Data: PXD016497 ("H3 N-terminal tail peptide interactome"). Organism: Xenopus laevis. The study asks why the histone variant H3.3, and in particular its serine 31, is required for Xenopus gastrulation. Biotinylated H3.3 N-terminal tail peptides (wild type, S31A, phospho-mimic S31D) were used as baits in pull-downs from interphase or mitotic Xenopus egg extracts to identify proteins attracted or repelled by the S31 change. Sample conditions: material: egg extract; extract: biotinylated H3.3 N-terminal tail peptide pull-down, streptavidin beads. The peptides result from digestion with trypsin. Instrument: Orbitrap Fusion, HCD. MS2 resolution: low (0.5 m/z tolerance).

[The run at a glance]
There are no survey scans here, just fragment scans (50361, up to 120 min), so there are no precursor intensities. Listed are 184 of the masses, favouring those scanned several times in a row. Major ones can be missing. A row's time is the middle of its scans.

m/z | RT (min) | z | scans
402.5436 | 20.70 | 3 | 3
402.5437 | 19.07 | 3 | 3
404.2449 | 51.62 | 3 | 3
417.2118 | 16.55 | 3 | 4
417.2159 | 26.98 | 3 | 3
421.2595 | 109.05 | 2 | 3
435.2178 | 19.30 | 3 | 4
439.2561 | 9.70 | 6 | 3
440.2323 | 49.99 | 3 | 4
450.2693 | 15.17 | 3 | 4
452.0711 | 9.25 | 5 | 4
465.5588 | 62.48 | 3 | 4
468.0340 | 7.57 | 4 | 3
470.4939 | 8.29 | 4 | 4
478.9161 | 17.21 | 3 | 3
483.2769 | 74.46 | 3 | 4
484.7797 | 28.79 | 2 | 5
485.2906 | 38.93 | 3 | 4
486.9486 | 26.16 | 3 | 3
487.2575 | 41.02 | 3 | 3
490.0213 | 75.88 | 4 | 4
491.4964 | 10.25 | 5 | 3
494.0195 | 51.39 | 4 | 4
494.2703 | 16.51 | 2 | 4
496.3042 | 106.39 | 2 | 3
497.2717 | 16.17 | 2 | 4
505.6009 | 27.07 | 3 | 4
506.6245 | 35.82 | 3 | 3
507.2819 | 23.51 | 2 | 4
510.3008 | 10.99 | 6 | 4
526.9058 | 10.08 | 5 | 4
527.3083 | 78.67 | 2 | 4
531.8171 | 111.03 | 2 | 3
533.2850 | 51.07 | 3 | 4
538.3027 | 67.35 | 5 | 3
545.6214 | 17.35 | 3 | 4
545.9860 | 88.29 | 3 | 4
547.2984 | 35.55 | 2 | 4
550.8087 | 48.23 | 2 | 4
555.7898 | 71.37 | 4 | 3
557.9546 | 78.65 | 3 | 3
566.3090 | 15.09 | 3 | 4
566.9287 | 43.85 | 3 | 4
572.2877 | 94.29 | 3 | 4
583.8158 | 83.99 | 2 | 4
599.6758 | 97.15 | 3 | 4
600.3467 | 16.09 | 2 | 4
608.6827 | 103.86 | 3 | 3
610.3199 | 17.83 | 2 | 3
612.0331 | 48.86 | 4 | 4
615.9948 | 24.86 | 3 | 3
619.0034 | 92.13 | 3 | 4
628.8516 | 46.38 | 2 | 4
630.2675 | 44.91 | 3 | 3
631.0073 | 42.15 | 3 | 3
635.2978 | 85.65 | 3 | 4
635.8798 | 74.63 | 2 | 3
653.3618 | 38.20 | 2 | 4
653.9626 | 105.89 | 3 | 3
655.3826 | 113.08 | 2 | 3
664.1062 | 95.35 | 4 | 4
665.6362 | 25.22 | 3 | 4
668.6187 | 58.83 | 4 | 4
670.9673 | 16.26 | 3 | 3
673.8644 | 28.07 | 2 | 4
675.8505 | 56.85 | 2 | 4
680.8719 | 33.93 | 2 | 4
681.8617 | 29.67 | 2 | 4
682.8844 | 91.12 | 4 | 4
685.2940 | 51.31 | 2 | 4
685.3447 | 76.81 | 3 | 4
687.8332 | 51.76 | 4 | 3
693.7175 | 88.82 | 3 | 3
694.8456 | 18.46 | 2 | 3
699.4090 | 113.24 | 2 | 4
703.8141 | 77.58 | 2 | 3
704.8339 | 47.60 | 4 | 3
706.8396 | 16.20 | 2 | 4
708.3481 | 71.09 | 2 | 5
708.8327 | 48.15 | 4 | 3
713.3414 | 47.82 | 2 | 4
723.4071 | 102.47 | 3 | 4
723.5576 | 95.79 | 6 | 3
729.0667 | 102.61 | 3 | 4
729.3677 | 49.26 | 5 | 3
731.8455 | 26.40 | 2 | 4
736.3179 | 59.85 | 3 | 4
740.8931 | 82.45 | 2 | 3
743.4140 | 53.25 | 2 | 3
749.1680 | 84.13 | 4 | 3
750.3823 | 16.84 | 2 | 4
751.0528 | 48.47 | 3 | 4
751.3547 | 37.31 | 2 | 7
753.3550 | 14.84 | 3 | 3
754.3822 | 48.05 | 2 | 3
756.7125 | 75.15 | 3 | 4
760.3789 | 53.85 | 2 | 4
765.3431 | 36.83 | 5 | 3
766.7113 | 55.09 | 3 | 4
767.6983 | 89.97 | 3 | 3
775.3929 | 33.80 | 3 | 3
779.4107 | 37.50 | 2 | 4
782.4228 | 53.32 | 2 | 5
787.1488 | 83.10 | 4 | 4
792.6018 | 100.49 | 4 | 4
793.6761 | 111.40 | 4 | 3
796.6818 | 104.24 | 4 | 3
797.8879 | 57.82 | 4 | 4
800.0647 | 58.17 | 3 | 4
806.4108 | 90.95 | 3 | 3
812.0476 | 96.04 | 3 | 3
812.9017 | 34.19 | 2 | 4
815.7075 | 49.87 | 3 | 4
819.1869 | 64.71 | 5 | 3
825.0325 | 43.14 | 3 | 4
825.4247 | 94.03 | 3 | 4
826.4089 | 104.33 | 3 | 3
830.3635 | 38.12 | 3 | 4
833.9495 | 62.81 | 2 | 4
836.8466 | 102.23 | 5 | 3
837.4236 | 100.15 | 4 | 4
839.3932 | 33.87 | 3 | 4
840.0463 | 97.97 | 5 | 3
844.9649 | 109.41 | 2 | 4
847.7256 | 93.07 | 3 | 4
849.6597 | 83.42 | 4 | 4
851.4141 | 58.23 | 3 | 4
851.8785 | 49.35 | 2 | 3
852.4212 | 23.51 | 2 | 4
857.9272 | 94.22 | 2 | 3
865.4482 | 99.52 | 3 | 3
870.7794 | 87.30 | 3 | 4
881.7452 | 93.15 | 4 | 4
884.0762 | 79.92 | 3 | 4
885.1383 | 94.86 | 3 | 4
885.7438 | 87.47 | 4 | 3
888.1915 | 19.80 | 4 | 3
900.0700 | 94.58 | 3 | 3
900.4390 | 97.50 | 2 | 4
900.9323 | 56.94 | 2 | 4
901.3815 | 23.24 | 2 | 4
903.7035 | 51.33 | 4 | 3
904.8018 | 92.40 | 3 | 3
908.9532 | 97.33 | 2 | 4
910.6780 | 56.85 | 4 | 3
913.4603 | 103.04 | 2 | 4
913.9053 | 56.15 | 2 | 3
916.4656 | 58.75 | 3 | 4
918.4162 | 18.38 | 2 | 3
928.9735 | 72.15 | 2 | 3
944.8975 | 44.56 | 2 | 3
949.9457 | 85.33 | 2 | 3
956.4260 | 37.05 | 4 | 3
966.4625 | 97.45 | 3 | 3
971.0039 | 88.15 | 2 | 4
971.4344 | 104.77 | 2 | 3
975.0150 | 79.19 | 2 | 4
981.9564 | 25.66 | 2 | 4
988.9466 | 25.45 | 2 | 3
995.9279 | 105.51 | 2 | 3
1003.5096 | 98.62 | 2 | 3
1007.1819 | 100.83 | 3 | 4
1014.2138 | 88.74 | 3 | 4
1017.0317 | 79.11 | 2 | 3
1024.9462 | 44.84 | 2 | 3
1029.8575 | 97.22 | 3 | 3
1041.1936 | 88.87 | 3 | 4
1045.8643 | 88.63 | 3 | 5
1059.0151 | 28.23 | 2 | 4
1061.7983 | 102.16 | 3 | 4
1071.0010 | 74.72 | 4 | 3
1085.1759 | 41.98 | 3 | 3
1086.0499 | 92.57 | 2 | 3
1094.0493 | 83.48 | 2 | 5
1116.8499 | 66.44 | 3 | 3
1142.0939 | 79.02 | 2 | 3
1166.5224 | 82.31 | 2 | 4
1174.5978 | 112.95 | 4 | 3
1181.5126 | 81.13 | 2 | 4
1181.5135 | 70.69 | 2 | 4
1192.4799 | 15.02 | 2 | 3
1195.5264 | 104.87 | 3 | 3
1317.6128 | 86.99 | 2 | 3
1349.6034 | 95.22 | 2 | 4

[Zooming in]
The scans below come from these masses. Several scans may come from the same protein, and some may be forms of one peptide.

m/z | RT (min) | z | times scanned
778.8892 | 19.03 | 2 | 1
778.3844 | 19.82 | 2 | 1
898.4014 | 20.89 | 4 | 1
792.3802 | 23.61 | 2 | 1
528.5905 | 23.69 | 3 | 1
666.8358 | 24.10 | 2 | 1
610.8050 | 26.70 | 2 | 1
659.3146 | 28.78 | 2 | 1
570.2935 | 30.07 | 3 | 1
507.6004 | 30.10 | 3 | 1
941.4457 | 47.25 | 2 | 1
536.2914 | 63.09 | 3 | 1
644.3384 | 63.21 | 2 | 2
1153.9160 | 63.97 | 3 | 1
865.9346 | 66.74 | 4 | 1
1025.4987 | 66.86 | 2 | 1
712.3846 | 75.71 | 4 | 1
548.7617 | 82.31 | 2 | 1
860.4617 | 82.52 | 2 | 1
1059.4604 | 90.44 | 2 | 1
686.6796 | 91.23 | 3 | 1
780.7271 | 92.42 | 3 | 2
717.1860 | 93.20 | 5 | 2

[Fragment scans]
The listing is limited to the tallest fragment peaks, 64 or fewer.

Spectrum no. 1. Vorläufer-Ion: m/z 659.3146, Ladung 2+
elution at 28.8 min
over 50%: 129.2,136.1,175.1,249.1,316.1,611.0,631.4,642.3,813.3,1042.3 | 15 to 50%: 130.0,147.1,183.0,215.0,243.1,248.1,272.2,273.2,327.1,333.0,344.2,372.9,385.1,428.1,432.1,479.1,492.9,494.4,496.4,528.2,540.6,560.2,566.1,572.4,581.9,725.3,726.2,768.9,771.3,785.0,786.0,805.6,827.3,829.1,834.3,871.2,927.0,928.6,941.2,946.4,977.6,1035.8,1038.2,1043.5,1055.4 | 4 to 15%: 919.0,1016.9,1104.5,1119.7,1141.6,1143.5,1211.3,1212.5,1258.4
Assignment: no confident match

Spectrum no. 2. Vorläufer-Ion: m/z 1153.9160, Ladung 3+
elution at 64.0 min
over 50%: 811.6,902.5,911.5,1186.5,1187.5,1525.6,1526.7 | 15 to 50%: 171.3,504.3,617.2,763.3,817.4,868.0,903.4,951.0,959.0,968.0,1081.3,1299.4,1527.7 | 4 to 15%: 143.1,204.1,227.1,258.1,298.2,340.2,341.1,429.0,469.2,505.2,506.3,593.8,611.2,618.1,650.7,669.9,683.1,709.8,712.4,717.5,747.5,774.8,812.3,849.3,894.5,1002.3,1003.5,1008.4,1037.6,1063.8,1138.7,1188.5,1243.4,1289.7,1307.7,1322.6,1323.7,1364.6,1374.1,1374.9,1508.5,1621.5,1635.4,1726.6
Assignment: AVLGNKEHQSENGQEISLPELPSGQTVIGQDGK - firm
Source protein: Uncharacterized protein LOC100049128 isoform X1 (siva1.S, A0A8J1LMK9)
Fragment assignments: 1186.5 = y12 | 1525.6 = y15 | 902.5 = b17-18^2 | 1187.5 = y12+i | 1526.7 = y15+i | 911.5 = b17^2 | 811.6 = b15^2 | 868.0 = b16^2 | 959.0 = b18-18^2 | 968.0 = b18^2 | 763.3 = y15^2 | 504.3 = y5 | 1299.4 = y13 | 617.2 = y6 | 817.4 = y8 | 1081.3 = b20^2 | 171.3 = b4^2 or b2 | 849.3 = b8 | 143.1 = a2 | 712.4 = b7 | 618.1 = y6+i | 1322.6 = b25^2 | 204.1 = y2 | 593.8 = y12^2 | 1508.5 = y15-17 | 1002.3 = y10 | 505.2 = y5+i | 1307.7 = b12 | 1364.6 = b13 | 1621.5 = b15 | 429.0 = y4-18

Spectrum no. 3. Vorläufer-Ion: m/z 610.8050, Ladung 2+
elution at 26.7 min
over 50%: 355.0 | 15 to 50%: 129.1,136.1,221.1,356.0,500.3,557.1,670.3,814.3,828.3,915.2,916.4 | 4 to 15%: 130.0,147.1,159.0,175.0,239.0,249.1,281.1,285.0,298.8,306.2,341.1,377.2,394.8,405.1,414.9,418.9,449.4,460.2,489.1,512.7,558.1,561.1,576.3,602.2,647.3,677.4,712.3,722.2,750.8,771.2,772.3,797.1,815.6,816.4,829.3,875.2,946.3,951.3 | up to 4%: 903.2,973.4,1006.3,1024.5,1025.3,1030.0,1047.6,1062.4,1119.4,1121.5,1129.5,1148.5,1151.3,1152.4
Assignment: TGFSGTLGPNNR - firm
Source protein: Kelch domain containing 4 L homeolog (klhdc4.L, Q7ZY46)
Fragment assignments: 557.1 = y5 | 915.2 = y9 or b10-17 | 670.3 = y6 | 828.3 = y8 | 500.3 = y4 | 558.1 = y5+i | 414.9 = y8^2 | 771.2 = y7 | 159.0 = b2 | 175.0 = y1 | 829.3 = y8+i | 306.2 = b3 | 1062.4 = y10 | 1119.4 = y11

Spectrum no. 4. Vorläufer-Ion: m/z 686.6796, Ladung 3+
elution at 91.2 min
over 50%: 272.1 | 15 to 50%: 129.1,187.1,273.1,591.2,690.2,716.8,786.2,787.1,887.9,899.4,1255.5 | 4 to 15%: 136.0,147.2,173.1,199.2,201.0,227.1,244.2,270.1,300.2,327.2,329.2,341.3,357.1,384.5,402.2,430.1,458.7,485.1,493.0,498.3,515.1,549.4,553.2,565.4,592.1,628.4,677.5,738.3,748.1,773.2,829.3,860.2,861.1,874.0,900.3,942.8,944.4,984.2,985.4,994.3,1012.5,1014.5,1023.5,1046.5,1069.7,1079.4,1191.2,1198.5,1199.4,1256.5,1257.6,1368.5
Assignment: RLGDDGGDILGEGLVGFDPR - firm
Source protein: Activating signal cointegrator 1 complex subunit 3 (ascc3.L, A0A1L8G9L1)
Fragment assignments: 272.1 = y2 | 786.2 = b8 | 591.2 = y5 | 690.2 = y6 | 899.4 = b9 | 1255.5 = b13 | 787.1 = b8+i | 129.1 = a1 | 900.3 = b9+i | 1012.5 = b10 | 402.2 = y7^2 | 1046.5 = y10 | 592.1 = y5+i | 270.1 = b2 | 327.2 = b3 | 1256.5 = b13+i | 1198.5 = b12 | 1368.5 = b14 | 1199.4 = b12+i

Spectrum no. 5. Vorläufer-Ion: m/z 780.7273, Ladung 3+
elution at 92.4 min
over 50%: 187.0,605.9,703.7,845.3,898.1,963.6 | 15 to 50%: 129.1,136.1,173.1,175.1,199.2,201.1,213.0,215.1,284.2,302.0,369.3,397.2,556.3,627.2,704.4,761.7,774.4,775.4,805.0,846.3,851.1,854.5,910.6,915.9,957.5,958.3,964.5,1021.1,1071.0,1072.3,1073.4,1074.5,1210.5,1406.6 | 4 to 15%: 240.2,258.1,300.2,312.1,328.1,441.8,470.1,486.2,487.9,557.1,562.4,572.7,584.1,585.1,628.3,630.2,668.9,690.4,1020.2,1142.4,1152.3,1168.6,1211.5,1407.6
Assignment: AETLMSVSDPVHDIAFAPNLGR - firm
Source protein: Nucleoporin SEH1-A (seh1l-a, Q4FZW5) (or a close relative)
Fragment assignments: 963.6 = y18^2 | 898.1 = y17^2 | 845.3 = y8 | 703.7 = y13^2 | 605.9 = y11^2 | 556.3 = y5 | 302.0 = b3 | 201.1 = b2 | 1073.4 = y10 | 805.0 = y15^2 | 627.2 = y6 | 1210.5 = y11 | 173.1 = y3^2 or a2 | 958.3 = y9 | 215.1 = y2-17 | 774.4 = y7 | 854.5 = y16^2 | 761.7 = y14^2 | 846.3 = y8+i | 1071.0 = y20^2 | 1406.6 = y13 | 1074.5 = y10+i | 175.1 = y1 | 1211.5 = y11+i | 1020.2 = y19^2 | 557.1 = y5+i | 328.1 = y3-17 | 628.3 = y6+i | 1407.6 = y13+i

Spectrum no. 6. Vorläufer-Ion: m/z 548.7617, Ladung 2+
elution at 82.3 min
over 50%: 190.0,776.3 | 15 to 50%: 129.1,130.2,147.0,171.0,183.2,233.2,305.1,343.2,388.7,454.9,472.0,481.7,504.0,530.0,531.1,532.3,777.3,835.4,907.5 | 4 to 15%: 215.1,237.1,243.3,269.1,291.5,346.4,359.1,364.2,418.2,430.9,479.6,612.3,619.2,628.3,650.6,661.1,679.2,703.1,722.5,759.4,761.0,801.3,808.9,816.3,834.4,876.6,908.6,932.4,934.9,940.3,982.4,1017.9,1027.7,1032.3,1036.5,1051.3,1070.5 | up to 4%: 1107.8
Assignment: (+42.01)-M(+15.99)MPFGGIASK - firm
Source protein: Calpain-1 catalytic subunit (capn11.L, Q6PAF2)
Fragment assignments: 190.0 = b1 | 776.3 = y8 | 777.3 = y8+i | 147.0 = y1 | 907.5 = y9 | 532.3 = y6 | 129.1 = y1-18 | 388.7 = y8^2 | 305.1 = y3 | 908.6 = y9+i | 679.2 = b6 | 661.1 = b6-18 | 418.2 = y4 or b3 | 759.4 = y8-17 | 932.4 = b9-18

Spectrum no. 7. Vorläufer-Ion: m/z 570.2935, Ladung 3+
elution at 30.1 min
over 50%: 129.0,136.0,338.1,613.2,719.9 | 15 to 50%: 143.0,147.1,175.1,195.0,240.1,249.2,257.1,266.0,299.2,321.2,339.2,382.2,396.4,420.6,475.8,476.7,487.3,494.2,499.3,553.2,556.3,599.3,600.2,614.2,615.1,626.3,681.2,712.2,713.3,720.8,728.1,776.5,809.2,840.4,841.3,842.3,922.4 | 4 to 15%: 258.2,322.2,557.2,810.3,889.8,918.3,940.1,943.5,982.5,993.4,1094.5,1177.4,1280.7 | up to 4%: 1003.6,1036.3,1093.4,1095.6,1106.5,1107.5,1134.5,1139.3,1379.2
Assignment: GHAYSVTALKEVDYR - firm
Source protein: Calpain-1 catalytic subunit (capn11.L, Q6PAF2)
Fragment assignments: 338.1 = y2 | 136.0 = Y immonium | 195.0 = b2 | 175.1 = y1 | 681.2 = y5 | 809.2 = y6 | 266.0 = b3 | 922.4 = y7 | 810.3 = y6+i | 993.4 = y8 | 1094.5 = y9 | 1280.7 = y11 | 1095.6 = y9+i

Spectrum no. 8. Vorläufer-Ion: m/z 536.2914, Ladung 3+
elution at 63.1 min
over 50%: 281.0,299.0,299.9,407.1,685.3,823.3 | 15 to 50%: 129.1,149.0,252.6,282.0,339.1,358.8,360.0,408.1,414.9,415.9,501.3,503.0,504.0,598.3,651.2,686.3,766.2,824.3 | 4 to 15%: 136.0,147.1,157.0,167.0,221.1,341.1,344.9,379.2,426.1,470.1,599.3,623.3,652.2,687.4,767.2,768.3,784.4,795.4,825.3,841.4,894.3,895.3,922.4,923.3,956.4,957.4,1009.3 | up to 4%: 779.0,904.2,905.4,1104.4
Assignment: RSYPFDGVSPLQLK - firm
Source protein: Uncharacterized protein LOC100049128 isoform X1 (siva1.S, A0A8J1LMK9)
Fragment assignments: 407.1 = b3 | 823.3 = b7 | 685.3 = y6 | 598.3 = y5 | 824.3 = b7+i | 766.2 = b6 | 686.3 = y6+i | 252.6 = b4^2 | 408.1 = b3+i | 651.2 = b5 | 129.1 = a1 | 501.3 = y4 | 767.2 = b6+i | 599.3 = y5+i | 379.2 = a3 | 956.4 = y9 | 841.4 = y8 | 922.4 = b8 | 470.1 = y9-17^2 or y9-18^2 | 136.0 = Y immonium | 147.1 = y1 | 652.2 = b5+i | 957.4 = y9+i | 784.4 = y7 | 923.3 = b8+i | 1009.3 = b9 | 904.2 = b8-18 | 905.4 = b8-18+i

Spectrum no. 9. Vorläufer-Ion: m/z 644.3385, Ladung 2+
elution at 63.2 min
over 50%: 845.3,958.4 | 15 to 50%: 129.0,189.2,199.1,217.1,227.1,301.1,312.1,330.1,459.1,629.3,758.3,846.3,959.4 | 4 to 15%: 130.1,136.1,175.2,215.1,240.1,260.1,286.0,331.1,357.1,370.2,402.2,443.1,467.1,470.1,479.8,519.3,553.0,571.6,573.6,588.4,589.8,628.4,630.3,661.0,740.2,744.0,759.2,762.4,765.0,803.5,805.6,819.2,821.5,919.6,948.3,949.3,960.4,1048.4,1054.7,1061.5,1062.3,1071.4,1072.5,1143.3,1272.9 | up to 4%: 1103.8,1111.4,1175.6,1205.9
Assignment: DTILSEGLHFR - firm
Source protein: Prohibitin (phb2.S, Q6DEB3)
Fragment assignments: 845.3 = y7 | 958.4 = y8 | 312.1 = b3-18 | 199.1 = b2-18 | 629.3 = y5 | 846.3 = y7+i | 758.3 = y6 | 217.1 = b2 | 459.1 = y3 | 959.4 = y8+i | 330.1 = b3 | 630.3 = y5+i | 479.8 = y8^2 | 759.2 = y6+i | 175.2 = y1 | 443.1 = b4 | 1071.4 = y9 | 948.3 = b9-18 | 740.2 = y6-18 | 1072.5 = y9+i

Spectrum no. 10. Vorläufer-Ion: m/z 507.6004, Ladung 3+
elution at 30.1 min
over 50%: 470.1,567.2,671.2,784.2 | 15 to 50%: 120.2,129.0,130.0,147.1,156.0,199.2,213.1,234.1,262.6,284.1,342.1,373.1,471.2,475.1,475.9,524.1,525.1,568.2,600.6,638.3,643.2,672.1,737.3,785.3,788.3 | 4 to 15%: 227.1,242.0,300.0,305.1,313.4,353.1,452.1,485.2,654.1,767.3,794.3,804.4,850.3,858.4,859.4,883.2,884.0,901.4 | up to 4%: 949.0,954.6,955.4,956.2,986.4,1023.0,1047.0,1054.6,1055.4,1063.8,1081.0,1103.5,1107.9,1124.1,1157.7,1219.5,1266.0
Assignment: HSQNGFIVAPPPEK - firm
Source protein: Sorting nexin-1 (XELAEV_18018086mg, A0A974HTC3)
Fragment assignments: 567.2 = y5 | 470.1 = y4 | 671.2 = b6 | 784.2 = b7 | 524.1 = b5 | 568.2 = y5+i | 638.3 = y6 | 129.0 = y1-18 | 373.1 = y3 | 284.1 = y5^2 | 672.1 = b6+i | 785.3 = b7+i | 471.2 = y4+i | 737.3 = y7 | 262.6 = b5^2 | 147.1 = y1 | 234.1 = b4^2 | 643.2 = a6 | 525.1 = b5+i | 654.1 = b6-17 | 452.1 = y4-18 | 353.1 = b3 | 850.3 = y8 | 883.2 = b8 | 1054.6 = y10

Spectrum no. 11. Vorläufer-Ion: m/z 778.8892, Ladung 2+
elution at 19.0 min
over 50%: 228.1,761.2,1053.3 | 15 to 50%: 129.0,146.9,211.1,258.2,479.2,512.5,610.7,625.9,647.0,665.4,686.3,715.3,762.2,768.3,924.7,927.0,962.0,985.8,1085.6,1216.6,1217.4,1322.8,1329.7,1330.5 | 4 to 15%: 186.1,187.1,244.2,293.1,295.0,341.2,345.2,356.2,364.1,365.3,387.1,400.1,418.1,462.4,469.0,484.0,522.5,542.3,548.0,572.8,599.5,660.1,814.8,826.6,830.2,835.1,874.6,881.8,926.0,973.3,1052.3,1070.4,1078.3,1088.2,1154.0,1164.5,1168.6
Assignment: VQIYEYNENTRK - firm
Source protein: Nucleoporin SEH1-A (seh1l-a, Q4FZW5) (or a close relative)
Fragment assignments: 228.1 = b2 | 1053.3 = y8 | 761.2 = y6 | 1216.6 = y9 | 1329.7 = y10 | 665.4 = y10^2 | 762.2 = y6+i | 1330.5 = y10+i | 129.0 = y1-18 | 1217.4 = y9+i | 146.9 = y1 | 647.0 = y5 | 211.1 = b2-17 | 341.2 = b3 | 387.1 = y3-17

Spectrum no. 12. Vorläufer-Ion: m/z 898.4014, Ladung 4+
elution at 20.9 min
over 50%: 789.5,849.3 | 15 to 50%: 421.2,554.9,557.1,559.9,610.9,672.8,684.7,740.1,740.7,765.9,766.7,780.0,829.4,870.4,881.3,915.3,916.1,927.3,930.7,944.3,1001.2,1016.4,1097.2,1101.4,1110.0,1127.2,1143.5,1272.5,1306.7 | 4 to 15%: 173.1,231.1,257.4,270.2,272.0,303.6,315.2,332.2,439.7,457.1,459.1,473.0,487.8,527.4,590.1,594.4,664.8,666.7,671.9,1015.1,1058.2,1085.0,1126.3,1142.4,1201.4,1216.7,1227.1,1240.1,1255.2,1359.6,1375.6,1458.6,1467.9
Assignment: AEVKEEAKDEASGNNQEMADATEQAN(+0.98)GNTPQGQK - good
Source protein: Uncharacterized protein (XELAEV_18028159mg, A0A974CWL8)
Fragment assignments: 740.1 = b21^3 | 557.1 = y5 or b5 | 881.3 = y17^2 | 1143.5 = y11 | 829.4 = y8 | 1272.5 = y12 | 944.3 = y9 | 915.3 = b17^2 | 927.3 = y9-17 | 1016.4 = b19^2 | 672.8 = b13^2 | 1126.3 = y11-17 | 332.2 = y3 | 173.1 = a2 | 1015.1 = y10 | 272.0 = a3 | 1458.6 = b14

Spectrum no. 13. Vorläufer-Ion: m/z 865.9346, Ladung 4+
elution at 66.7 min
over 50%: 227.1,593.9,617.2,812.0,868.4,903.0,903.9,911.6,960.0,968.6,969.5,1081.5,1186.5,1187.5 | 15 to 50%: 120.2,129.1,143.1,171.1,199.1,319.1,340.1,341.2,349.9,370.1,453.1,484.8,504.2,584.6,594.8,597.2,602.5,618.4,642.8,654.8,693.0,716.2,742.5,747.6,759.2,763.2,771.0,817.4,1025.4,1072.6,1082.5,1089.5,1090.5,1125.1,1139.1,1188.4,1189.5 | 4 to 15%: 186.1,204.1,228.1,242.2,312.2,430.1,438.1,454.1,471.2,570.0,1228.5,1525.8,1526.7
Relative to scan 2, this peptide measures about 0.98 Da heavier. The peaks in common include that scan's b20^2, y2, y5, y6, y8, y12^2, y15 and y15^2.
Assignment: AVLGNKEHQSEN(+0.98)GQEISLPELPSGQTVIGQDGK - good
Source protein: Uncharacterized protein LOC100049128 isoform X1 (siva1.S, A0A8J1LMK9)
Fragment assignments: 1186.5 = y12 or b22^2 | 968.6 = b18^2 | 593.9 = y12^2 | 1081.5 = b20^2 | 903.0 = b17-18^2 | 812.0 = b15^2 | 617.2 = y6 | 868.4 = b16^2 | 504.2 = y5 | 1089.5 = y11 | 716.2 = y7 | 817.4 = y8 | 1072.6 = b20-18^2 | 747.6 = b14^2 | 654.8 = b12^2 | 171.1 = b2 | 618.4 = y6+i | 143.1 = a2 | 759.2 = b21^3 | 129.1 = y1-18 | 763.2 = y15^2 | 319.1 = y3 | 597.2 = b11^2 | 186.1 = y2-18 | 204.1 = y2 | 438.1 = b5-17 | 430.1 = y4-17 | 1526.7 = y15+i | 1525.8 = y15

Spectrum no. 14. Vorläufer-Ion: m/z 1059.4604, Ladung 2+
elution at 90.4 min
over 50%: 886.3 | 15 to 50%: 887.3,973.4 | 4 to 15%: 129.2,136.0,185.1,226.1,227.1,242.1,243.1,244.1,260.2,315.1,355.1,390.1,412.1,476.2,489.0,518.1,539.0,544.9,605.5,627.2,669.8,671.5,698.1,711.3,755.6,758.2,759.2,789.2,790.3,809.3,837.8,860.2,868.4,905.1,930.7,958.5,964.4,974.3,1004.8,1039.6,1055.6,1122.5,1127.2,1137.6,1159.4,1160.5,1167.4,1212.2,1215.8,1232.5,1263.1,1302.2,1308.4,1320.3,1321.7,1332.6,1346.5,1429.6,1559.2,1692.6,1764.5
Assignment: (+42.01)-ALQGDDDDSWSPPSESELK - firm
Source protein: MGC82778 protein (znrd2.L, Q6GNI8)
Fragment assignments: 886.3 = y8 | 887.3 = y8+i | 973.4 = y9 | 129.2 = y1-18 | 974.3 = y9+i | 227.1 = b2 | 242.1 = y2-18 | 789.2 = y7 | 1159.4 = y10 | 476.2 = y4 | 1127.2 = b10-18 | 868.4 = y8-18 | 1232.5 = b11 | 260.2 = y2 | 355.1 = b3 | 412.1 = b4

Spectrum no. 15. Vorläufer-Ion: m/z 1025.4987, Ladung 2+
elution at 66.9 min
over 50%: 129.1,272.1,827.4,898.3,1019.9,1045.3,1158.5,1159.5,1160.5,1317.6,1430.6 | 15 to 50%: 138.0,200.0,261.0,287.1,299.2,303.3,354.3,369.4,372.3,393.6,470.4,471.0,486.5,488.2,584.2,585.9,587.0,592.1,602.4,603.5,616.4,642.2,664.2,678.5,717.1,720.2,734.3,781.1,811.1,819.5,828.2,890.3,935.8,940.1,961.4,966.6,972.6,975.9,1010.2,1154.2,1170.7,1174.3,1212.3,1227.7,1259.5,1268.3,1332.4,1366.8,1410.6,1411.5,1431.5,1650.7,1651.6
Assignment: SALQGYNGTIFAYGQTSSGK - firm
Source protein: Centromere-associated protein E (cenpe.L, A0A1L8HV01)
Fragment assignments: 1045.3 = y10 | 272.1 = b3 | 1430.6 = y14 | 827.4 = y8 | 898.3 = y9 | 129.1 = y1-18 | 1158.5 = y11 | 890.3 = y17^2 | 828.2 = y8+i | 1650.7 = y16 | 664.2 = y7 | 1651.6 = y16+i | 1431.5 = y14+i | 734.3 = b7 | 1259.5 = y12 | 372.3 = a4

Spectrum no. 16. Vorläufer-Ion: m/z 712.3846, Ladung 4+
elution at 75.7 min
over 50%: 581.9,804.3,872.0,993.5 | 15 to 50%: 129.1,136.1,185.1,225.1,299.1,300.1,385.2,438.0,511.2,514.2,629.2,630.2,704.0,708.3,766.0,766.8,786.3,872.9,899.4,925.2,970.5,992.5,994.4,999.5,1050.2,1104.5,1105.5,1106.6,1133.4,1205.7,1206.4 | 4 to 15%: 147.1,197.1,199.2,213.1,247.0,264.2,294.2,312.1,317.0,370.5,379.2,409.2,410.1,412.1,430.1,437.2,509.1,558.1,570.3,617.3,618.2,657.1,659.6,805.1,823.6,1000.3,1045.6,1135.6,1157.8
Assignment: IVSHPTLLQDPDVREFLEKDELPR - tentative or IVSHPTLIQDPDVREFLEKDELPR - tentative
I/L variants: identical fragment masses.
Source protein: Sorting nexin-1 (XELAEV_18018086mg, A0A974HTC3)
Fragment assignments (top candidate): 581.9 = y14^3 | 872.0 = y14^2 | 993.5 = y16^2 | 804.3 = y20^3 | 766.0 = y12^2 | 511.2 = y12^3 | 629.2 = y5 | 514.2 = y4 | 999.5 = y8 | 185.1 = a2 | 786.3 = b14^2 | 1106.6 = y18^2 | 385.2 = y3 | 630.2 = y5+i | 1104.5 = b10 | 1205.7 = y20^2 | 1050.2 = y17^2 | 1105.5 = b10+i | 708.3 = b13^2 | 823.6 = y13^2 | 617.3 = b6-18 | 437.2 = b4 | 409.2 = a4 | 1000.3 = y8+i | 213.1 = b2 | 379.2 = y6^2 | 1045.6 = b18^2

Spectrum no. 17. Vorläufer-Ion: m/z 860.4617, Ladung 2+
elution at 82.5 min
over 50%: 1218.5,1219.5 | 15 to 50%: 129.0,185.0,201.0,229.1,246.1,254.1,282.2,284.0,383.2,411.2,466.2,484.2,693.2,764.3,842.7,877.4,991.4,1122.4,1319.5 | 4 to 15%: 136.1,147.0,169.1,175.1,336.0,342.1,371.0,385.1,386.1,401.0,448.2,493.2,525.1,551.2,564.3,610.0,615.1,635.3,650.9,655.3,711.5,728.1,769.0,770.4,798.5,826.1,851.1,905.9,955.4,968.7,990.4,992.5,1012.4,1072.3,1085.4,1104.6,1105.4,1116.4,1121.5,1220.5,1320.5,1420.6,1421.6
Assignment: VSLTTPMLIEAASASTK - firm
Source protein: a variant or close relative of Sorting nexin-1 (XELAEV_18018086mg, A0A974HTC3)
Fragment assignments: 1218.5 = y12 | 129.0 = y1-18 | 764.3 = y8 | 877.4 = y9 | 1319.5 = y13 | 484.2 = b5-18 | 383.2 = b4-18 | 1420.6 = y14 | 493.2 = y5 | 990.4 = y10 | 1320.5 = y13+i | 1085.4 = b10 | 564.3 = y6 | 635.3 = y7 | 147.0 = y1 | 401.0 = b4 | 1421.6 = y14+i | 1121.5 = y11

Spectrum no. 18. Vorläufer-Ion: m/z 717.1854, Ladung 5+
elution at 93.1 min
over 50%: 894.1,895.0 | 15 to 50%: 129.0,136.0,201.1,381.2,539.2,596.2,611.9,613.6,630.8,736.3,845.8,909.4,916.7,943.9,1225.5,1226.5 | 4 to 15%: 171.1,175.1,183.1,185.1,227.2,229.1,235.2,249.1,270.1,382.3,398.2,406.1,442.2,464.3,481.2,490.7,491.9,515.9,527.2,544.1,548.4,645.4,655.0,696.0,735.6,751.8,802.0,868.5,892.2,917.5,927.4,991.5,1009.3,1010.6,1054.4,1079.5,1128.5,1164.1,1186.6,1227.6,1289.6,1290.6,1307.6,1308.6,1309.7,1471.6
Assignment: EVSTQIRLPPGEYIIVPSTFEPHKEADFIIR - firm
Source protein: Calpain-1 catalytic subunit (capn11.L, Q6PAF2)
Fragment assignments: 894.1 = y15^2 | 136.0 = Y immonium | 845.8 = y14^2 | 613.6 = y10^2 | 1225.5 = y10 | 943.9 = y16^2 | 1226.5 = y10+i | 909.4 = b8-18 | 201.1 = a2 or y3^2 | 736.3 = b13^2 | 270.1 = y2-18 | 991.5 = y8 | 927.4 = b8 | 527.2 = b5-18 | 175.1 = y1 | 645.4 = y5-18 or b12-18^2 | 1290.6 = b12-17 | 1289.6 = b12-18 | 548.4 = y4 | 1307.6 = b12 | 229.1 = b2 | 1308.6 = b12+i | 1128.5 = y9 | 464.3 = b8^2

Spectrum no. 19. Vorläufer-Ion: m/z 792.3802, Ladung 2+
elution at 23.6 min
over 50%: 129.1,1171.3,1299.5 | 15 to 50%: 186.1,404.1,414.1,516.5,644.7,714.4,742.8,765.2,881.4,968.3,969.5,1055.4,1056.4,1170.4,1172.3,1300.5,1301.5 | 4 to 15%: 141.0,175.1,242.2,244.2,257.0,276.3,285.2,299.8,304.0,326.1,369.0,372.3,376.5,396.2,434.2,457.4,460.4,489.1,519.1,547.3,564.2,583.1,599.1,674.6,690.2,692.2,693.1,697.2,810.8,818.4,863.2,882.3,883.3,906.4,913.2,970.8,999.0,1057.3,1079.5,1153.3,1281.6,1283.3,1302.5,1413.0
Assignment: VGKEDSSSTEFLER - firm
Source protein: Sorting nexin-1 (XELAEV_18018086mg, A0A974HTC3)
Fragment assignments: 129.1 = a2 | 1299.5 = y11 | 714.4 = y12^2 | 742.8 = y13^2 | 1300.5 = y11+i | 1170.4 = y10 | 414.1 = b4 | 881.4 = y7 | 968.3 = y8 | 1055.4 = y9 | 175.1 = y1 | 564.2 = y4 | 396.2 = b4-18 | 599.1 = b6-17 | 257.0 = a3 | 693.1 = y5 | 547.3 = y4-17 | 304.0 = y2 | 285.2 = b3 | 1153.3 = y10-17 | 1281.6 = y11-18 | 882.3 = y7+i

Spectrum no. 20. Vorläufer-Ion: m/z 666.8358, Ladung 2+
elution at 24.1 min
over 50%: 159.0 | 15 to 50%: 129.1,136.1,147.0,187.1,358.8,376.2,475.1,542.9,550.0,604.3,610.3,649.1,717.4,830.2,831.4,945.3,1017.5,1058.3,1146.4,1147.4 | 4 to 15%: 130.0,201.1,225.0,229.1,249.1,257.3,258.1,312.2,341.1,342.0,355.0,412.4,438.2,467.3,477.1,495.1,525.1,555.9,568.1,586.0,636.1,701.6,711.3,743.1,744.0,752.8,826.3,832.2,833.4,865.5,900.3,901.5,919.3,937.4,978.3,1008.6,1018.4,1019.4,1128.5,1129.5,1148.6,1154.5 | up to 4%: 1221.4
Assignment: SVEGENLEVTQK - firm
Source protein: Centromere-associated protein E (cenpe.L, A0A1L8HV01)
Fragment assignments: 159.0 = a2 | 187.1 = b2 | 1017.5 = y9 | 376.2 = y3 | 475.1 = y4 | 604.3 = y5 | 1146.4 = y10 | 147.0 = y1 | 1147.4 = y10+i | 717.4 = y6 | 1058.3 = b10 | 831.4 = y7 | 1128.5 = y10-18 | 258.1 = y2-17 | 711.3 = b7-18 | 1018.4 = y9+i

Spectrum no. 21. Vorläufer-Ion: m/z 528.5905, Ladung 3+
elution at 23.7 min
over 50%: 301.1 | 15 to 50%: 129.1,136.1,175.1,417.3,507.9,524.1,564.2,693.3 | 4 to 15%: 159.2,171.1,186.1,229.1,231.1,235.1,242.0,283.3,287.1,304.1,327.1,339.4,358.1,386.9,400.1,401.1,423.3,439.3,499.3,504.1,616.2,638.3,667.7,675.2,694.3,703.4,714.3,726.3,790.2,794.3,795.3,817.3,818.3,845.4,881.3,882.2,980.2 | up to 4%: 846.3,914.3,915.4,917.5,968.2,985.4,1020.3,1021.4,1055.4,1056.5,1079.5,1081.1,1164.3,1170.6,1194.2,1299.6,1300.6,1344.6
Same neutral mass as scan 19, in a different charge state and at about the same time. The peaks in common include scan 19's y2, y4, y5, y7, y9, y10, y11 and y12^2.
Assignment: VGKEDSSSTEFLER - firm
Source protein: Sorting nexin-1 (XELAEV_18018086mg, A0A974HTC3)
Fragment assignments: 564.2 = y4 | 693.3 = y5 | 417.3 = y3 | 175.1 = y1 | 129.1 = a2 | 304.1 = y2 | 794.3 = y6 | 714.3 = y12^2 | 694.3 = y5+i | 400.1 = y3-17 | 287.1 = y2-17 | 790.2 = b8 | 881.3 = y7 | 616.2 = b6 | 703.4 = b7 | 1170.6 = y10 | 1299.6 = y11 | 1020.3 = b10 | 1055.4 = y9

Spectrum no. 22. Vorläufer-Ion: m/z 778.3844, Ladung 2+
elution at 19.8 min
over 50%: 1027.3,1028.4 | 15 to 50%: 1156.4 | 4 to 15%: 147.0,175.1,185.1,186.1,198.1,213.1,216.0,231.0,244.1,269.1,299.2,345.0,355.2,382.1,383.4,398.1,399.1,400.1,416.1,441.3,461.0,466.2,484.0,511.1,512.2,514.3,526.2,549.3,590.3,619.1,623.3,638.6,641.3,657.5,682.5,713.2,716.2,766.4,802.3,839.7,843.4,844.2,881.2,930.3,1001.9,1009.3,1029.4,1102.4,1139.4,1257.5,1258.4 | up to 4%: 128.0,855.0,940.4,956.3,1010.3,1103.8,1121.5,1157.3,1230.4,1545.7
Assignment: IANTEPSGPVEAQDK - firm
Source protein: E3 ubiquitin-protein ligase RBBP6 (LOC108703200, A0A8J1LYC0)
Fragment assignments: 1027.3 = y10 | 1028.4 = y10+i | 1156.4 = y11 | 843.4 = y8 | 461.0 = y4 | 590.3 = y5 | 185.1 = b2 | 511.1 = b5-18 | 299.2 = b3 | 400.1 = b4 | 147.0 = y1 | 1257.5 = y12 | 514.3 = y10^2 | 713.2 = b7 | 244.1 = y2-18 | 382.1 = b4-18 | 1258.4 = y12+i | 1139.4 = y11-17 | 1009.3 = y10-18 | 930.3 = y9 | 1157.3 = y11+i

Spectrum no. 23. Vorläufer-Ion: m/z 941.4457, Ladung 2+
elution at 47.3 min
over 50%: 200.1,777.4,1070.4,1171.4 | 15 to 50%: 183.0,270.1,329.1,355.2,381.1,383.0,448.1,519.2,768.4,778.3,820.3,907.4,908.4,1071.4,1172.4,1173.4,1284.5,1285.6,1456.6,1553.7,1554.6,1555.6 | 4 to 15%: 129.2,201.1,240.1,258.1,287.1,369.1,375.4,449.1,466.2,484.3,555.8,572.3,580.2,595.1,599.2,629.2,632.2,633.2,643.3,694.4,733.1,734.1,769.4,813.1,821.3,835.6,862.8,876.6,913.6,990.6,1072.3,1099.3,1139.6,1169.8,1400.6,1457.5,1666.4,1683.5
Assignment: AQEPGDITYSSTLAGSER - firm
Source protein: LOC398743 protein (upk3a.L, Q75W53)
Fragment assignments: 777.4 = y15^2 | 1171.4 = y11 | 200.1 = b2 | 1070.4 = y10 | 907.4 = y9 | 1553.7 = y15 | 1172.4 = y11+i | 1554.6 = y15+i | 329.1 = b3 | 820.3 = y8 | 448.1 = y4 | 1071.4 = y10+i | 1284.5 = y12 | 183.0 = b2-17 | 908.4 = y9+i | 519.2 = y5 | 768.4 = y15-18^2 | 1456.6 = y14 | 466.2 = b5-17 | 821.3 = y8+i | 632.2 = y6 | 580.2 = b6-18 | 1457.5 = y14+i | 643.3 = y12^2 | 449.1 = y4+i | 287.1 = y2-17

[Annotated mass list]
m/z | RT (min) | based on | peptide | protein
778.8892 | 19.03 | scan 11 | VQIYEYNENTRK | seh1l-a (or a close relative)
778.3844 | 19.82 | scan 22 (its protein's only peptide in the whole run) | IANTEPSGPVEAQDK | E3 ubiquitin-protein ligase RBBP6 (A0A8J1LYC0) (rests on one peptide)
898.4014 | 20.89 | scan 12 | AEVKEEAKDEASGNNQEMADATEQAN(+0.98)GNTPQGQK | Uncharacterized protein (A0A974CWL8)
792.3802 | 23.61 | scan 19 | VGKEDSSSTEFLER | Sorting nexin-1 (A0A974HTC3)
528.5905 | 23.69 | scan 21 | VGKEDSSSTEFLER | Sorting nexin-1 (A0A974HTC3)
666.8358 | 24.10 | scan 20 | SVEGENLEVTQK | cenpe.L
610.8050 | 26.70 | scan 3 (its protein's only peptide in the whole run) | TGFSGTLGPNNR | klhdc4.L (rests on one peptide)
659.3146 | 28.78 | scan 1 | unlabelled | -
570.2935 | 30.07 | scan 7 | GHAYSVTALKEVDYR | capn11.L
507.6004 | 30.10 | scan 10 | HSQNGFIVAPPPEK | Sorting nexin-1 (A0A974HTC3)
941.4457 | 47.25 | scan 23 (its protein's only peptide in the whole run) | AQEPGDITYSSTLAGSER | upk3a.L (rests on one peptide)
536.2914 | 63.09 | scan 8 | RSYPFDGVSPLQLK | siva1.S
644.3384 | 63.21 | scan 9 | DTILSEGLHFR | phb2.S
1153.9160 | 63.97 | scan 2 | AVLGNKEHQSENGQEISLPELPSGQTVIGQDGK | siva1.S
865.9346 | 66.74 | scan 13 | AVLGNKEHQSEN(+0.98)GQEISLPELPSGQTVIGQDGK | siva1.S
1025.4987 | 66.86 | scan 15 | SALQGYNGTIFAYGQTSSGK | cenpe.L
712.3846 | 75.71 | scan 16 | IVSHPTLLQDPDVREFLEKDELPR (I or L uncertain) | Sorting nexin-1 (A0A974HTC3)
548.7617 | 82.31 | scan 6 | (+42.01)-M(+15.99)MPFGGIASK | capn11.L
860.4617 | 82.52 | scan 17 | VSLTTPMLIEAASASTK | a variant or close relative of Sorting nexin-1 (A0A974HTC3)
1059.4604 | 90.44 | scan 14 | (+42.01)-ALQGDDDDSWSPPSESELK | znrd2.L
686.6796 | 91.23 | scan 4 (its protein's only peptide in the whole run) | RLGDDGGDILGEGLVGFDPR | ascc3.L (rests on one peptide)
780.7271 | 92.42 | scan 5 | AETLMSVSDPVHDIAFAPNLGR | seh1l-a (or a close relative)
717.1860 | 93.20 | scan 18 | EVSTQIRLPPGEYIIVPSTFEPHKEADFIIR | capn11.L

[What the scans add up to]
- Scans 2, 8 and 13: 2 peptides of Uncharacterized protein LOC100049128 isoform X1 (siva1.S, A0A8J1LMK9). These scans cover residues 4-17 and 52-84 of its 196 residues.
- Scans 5 and 11: 2 peptides of Nucleoporin SEH1-A (seh1l-a, Q4FZW5). These scans cover residues 197-208 and 212-233 of its 360 residues. Each could also come from a close relative.
- Scans 6, 7 and 18: 3 peptides of Calpain-1 catalytic subunit (capn11.L, Q6PAF2). These scans cover residues 1-10, 264-278 and 473-503 of its 704 residues.
- Scans 10, 16, 17, 19 and 21: 4 peptides of Sorting nexin-1 (XELAEV_18018086mg, A0A974HTC3) or of its close relatives.
- Scans 15 and 20: 2 peptides of Centromere-associated protein E (cenpe.L, A0A1L8HV01). These scans cover residues 71-90 and 1351-1362 of its 3316 residues.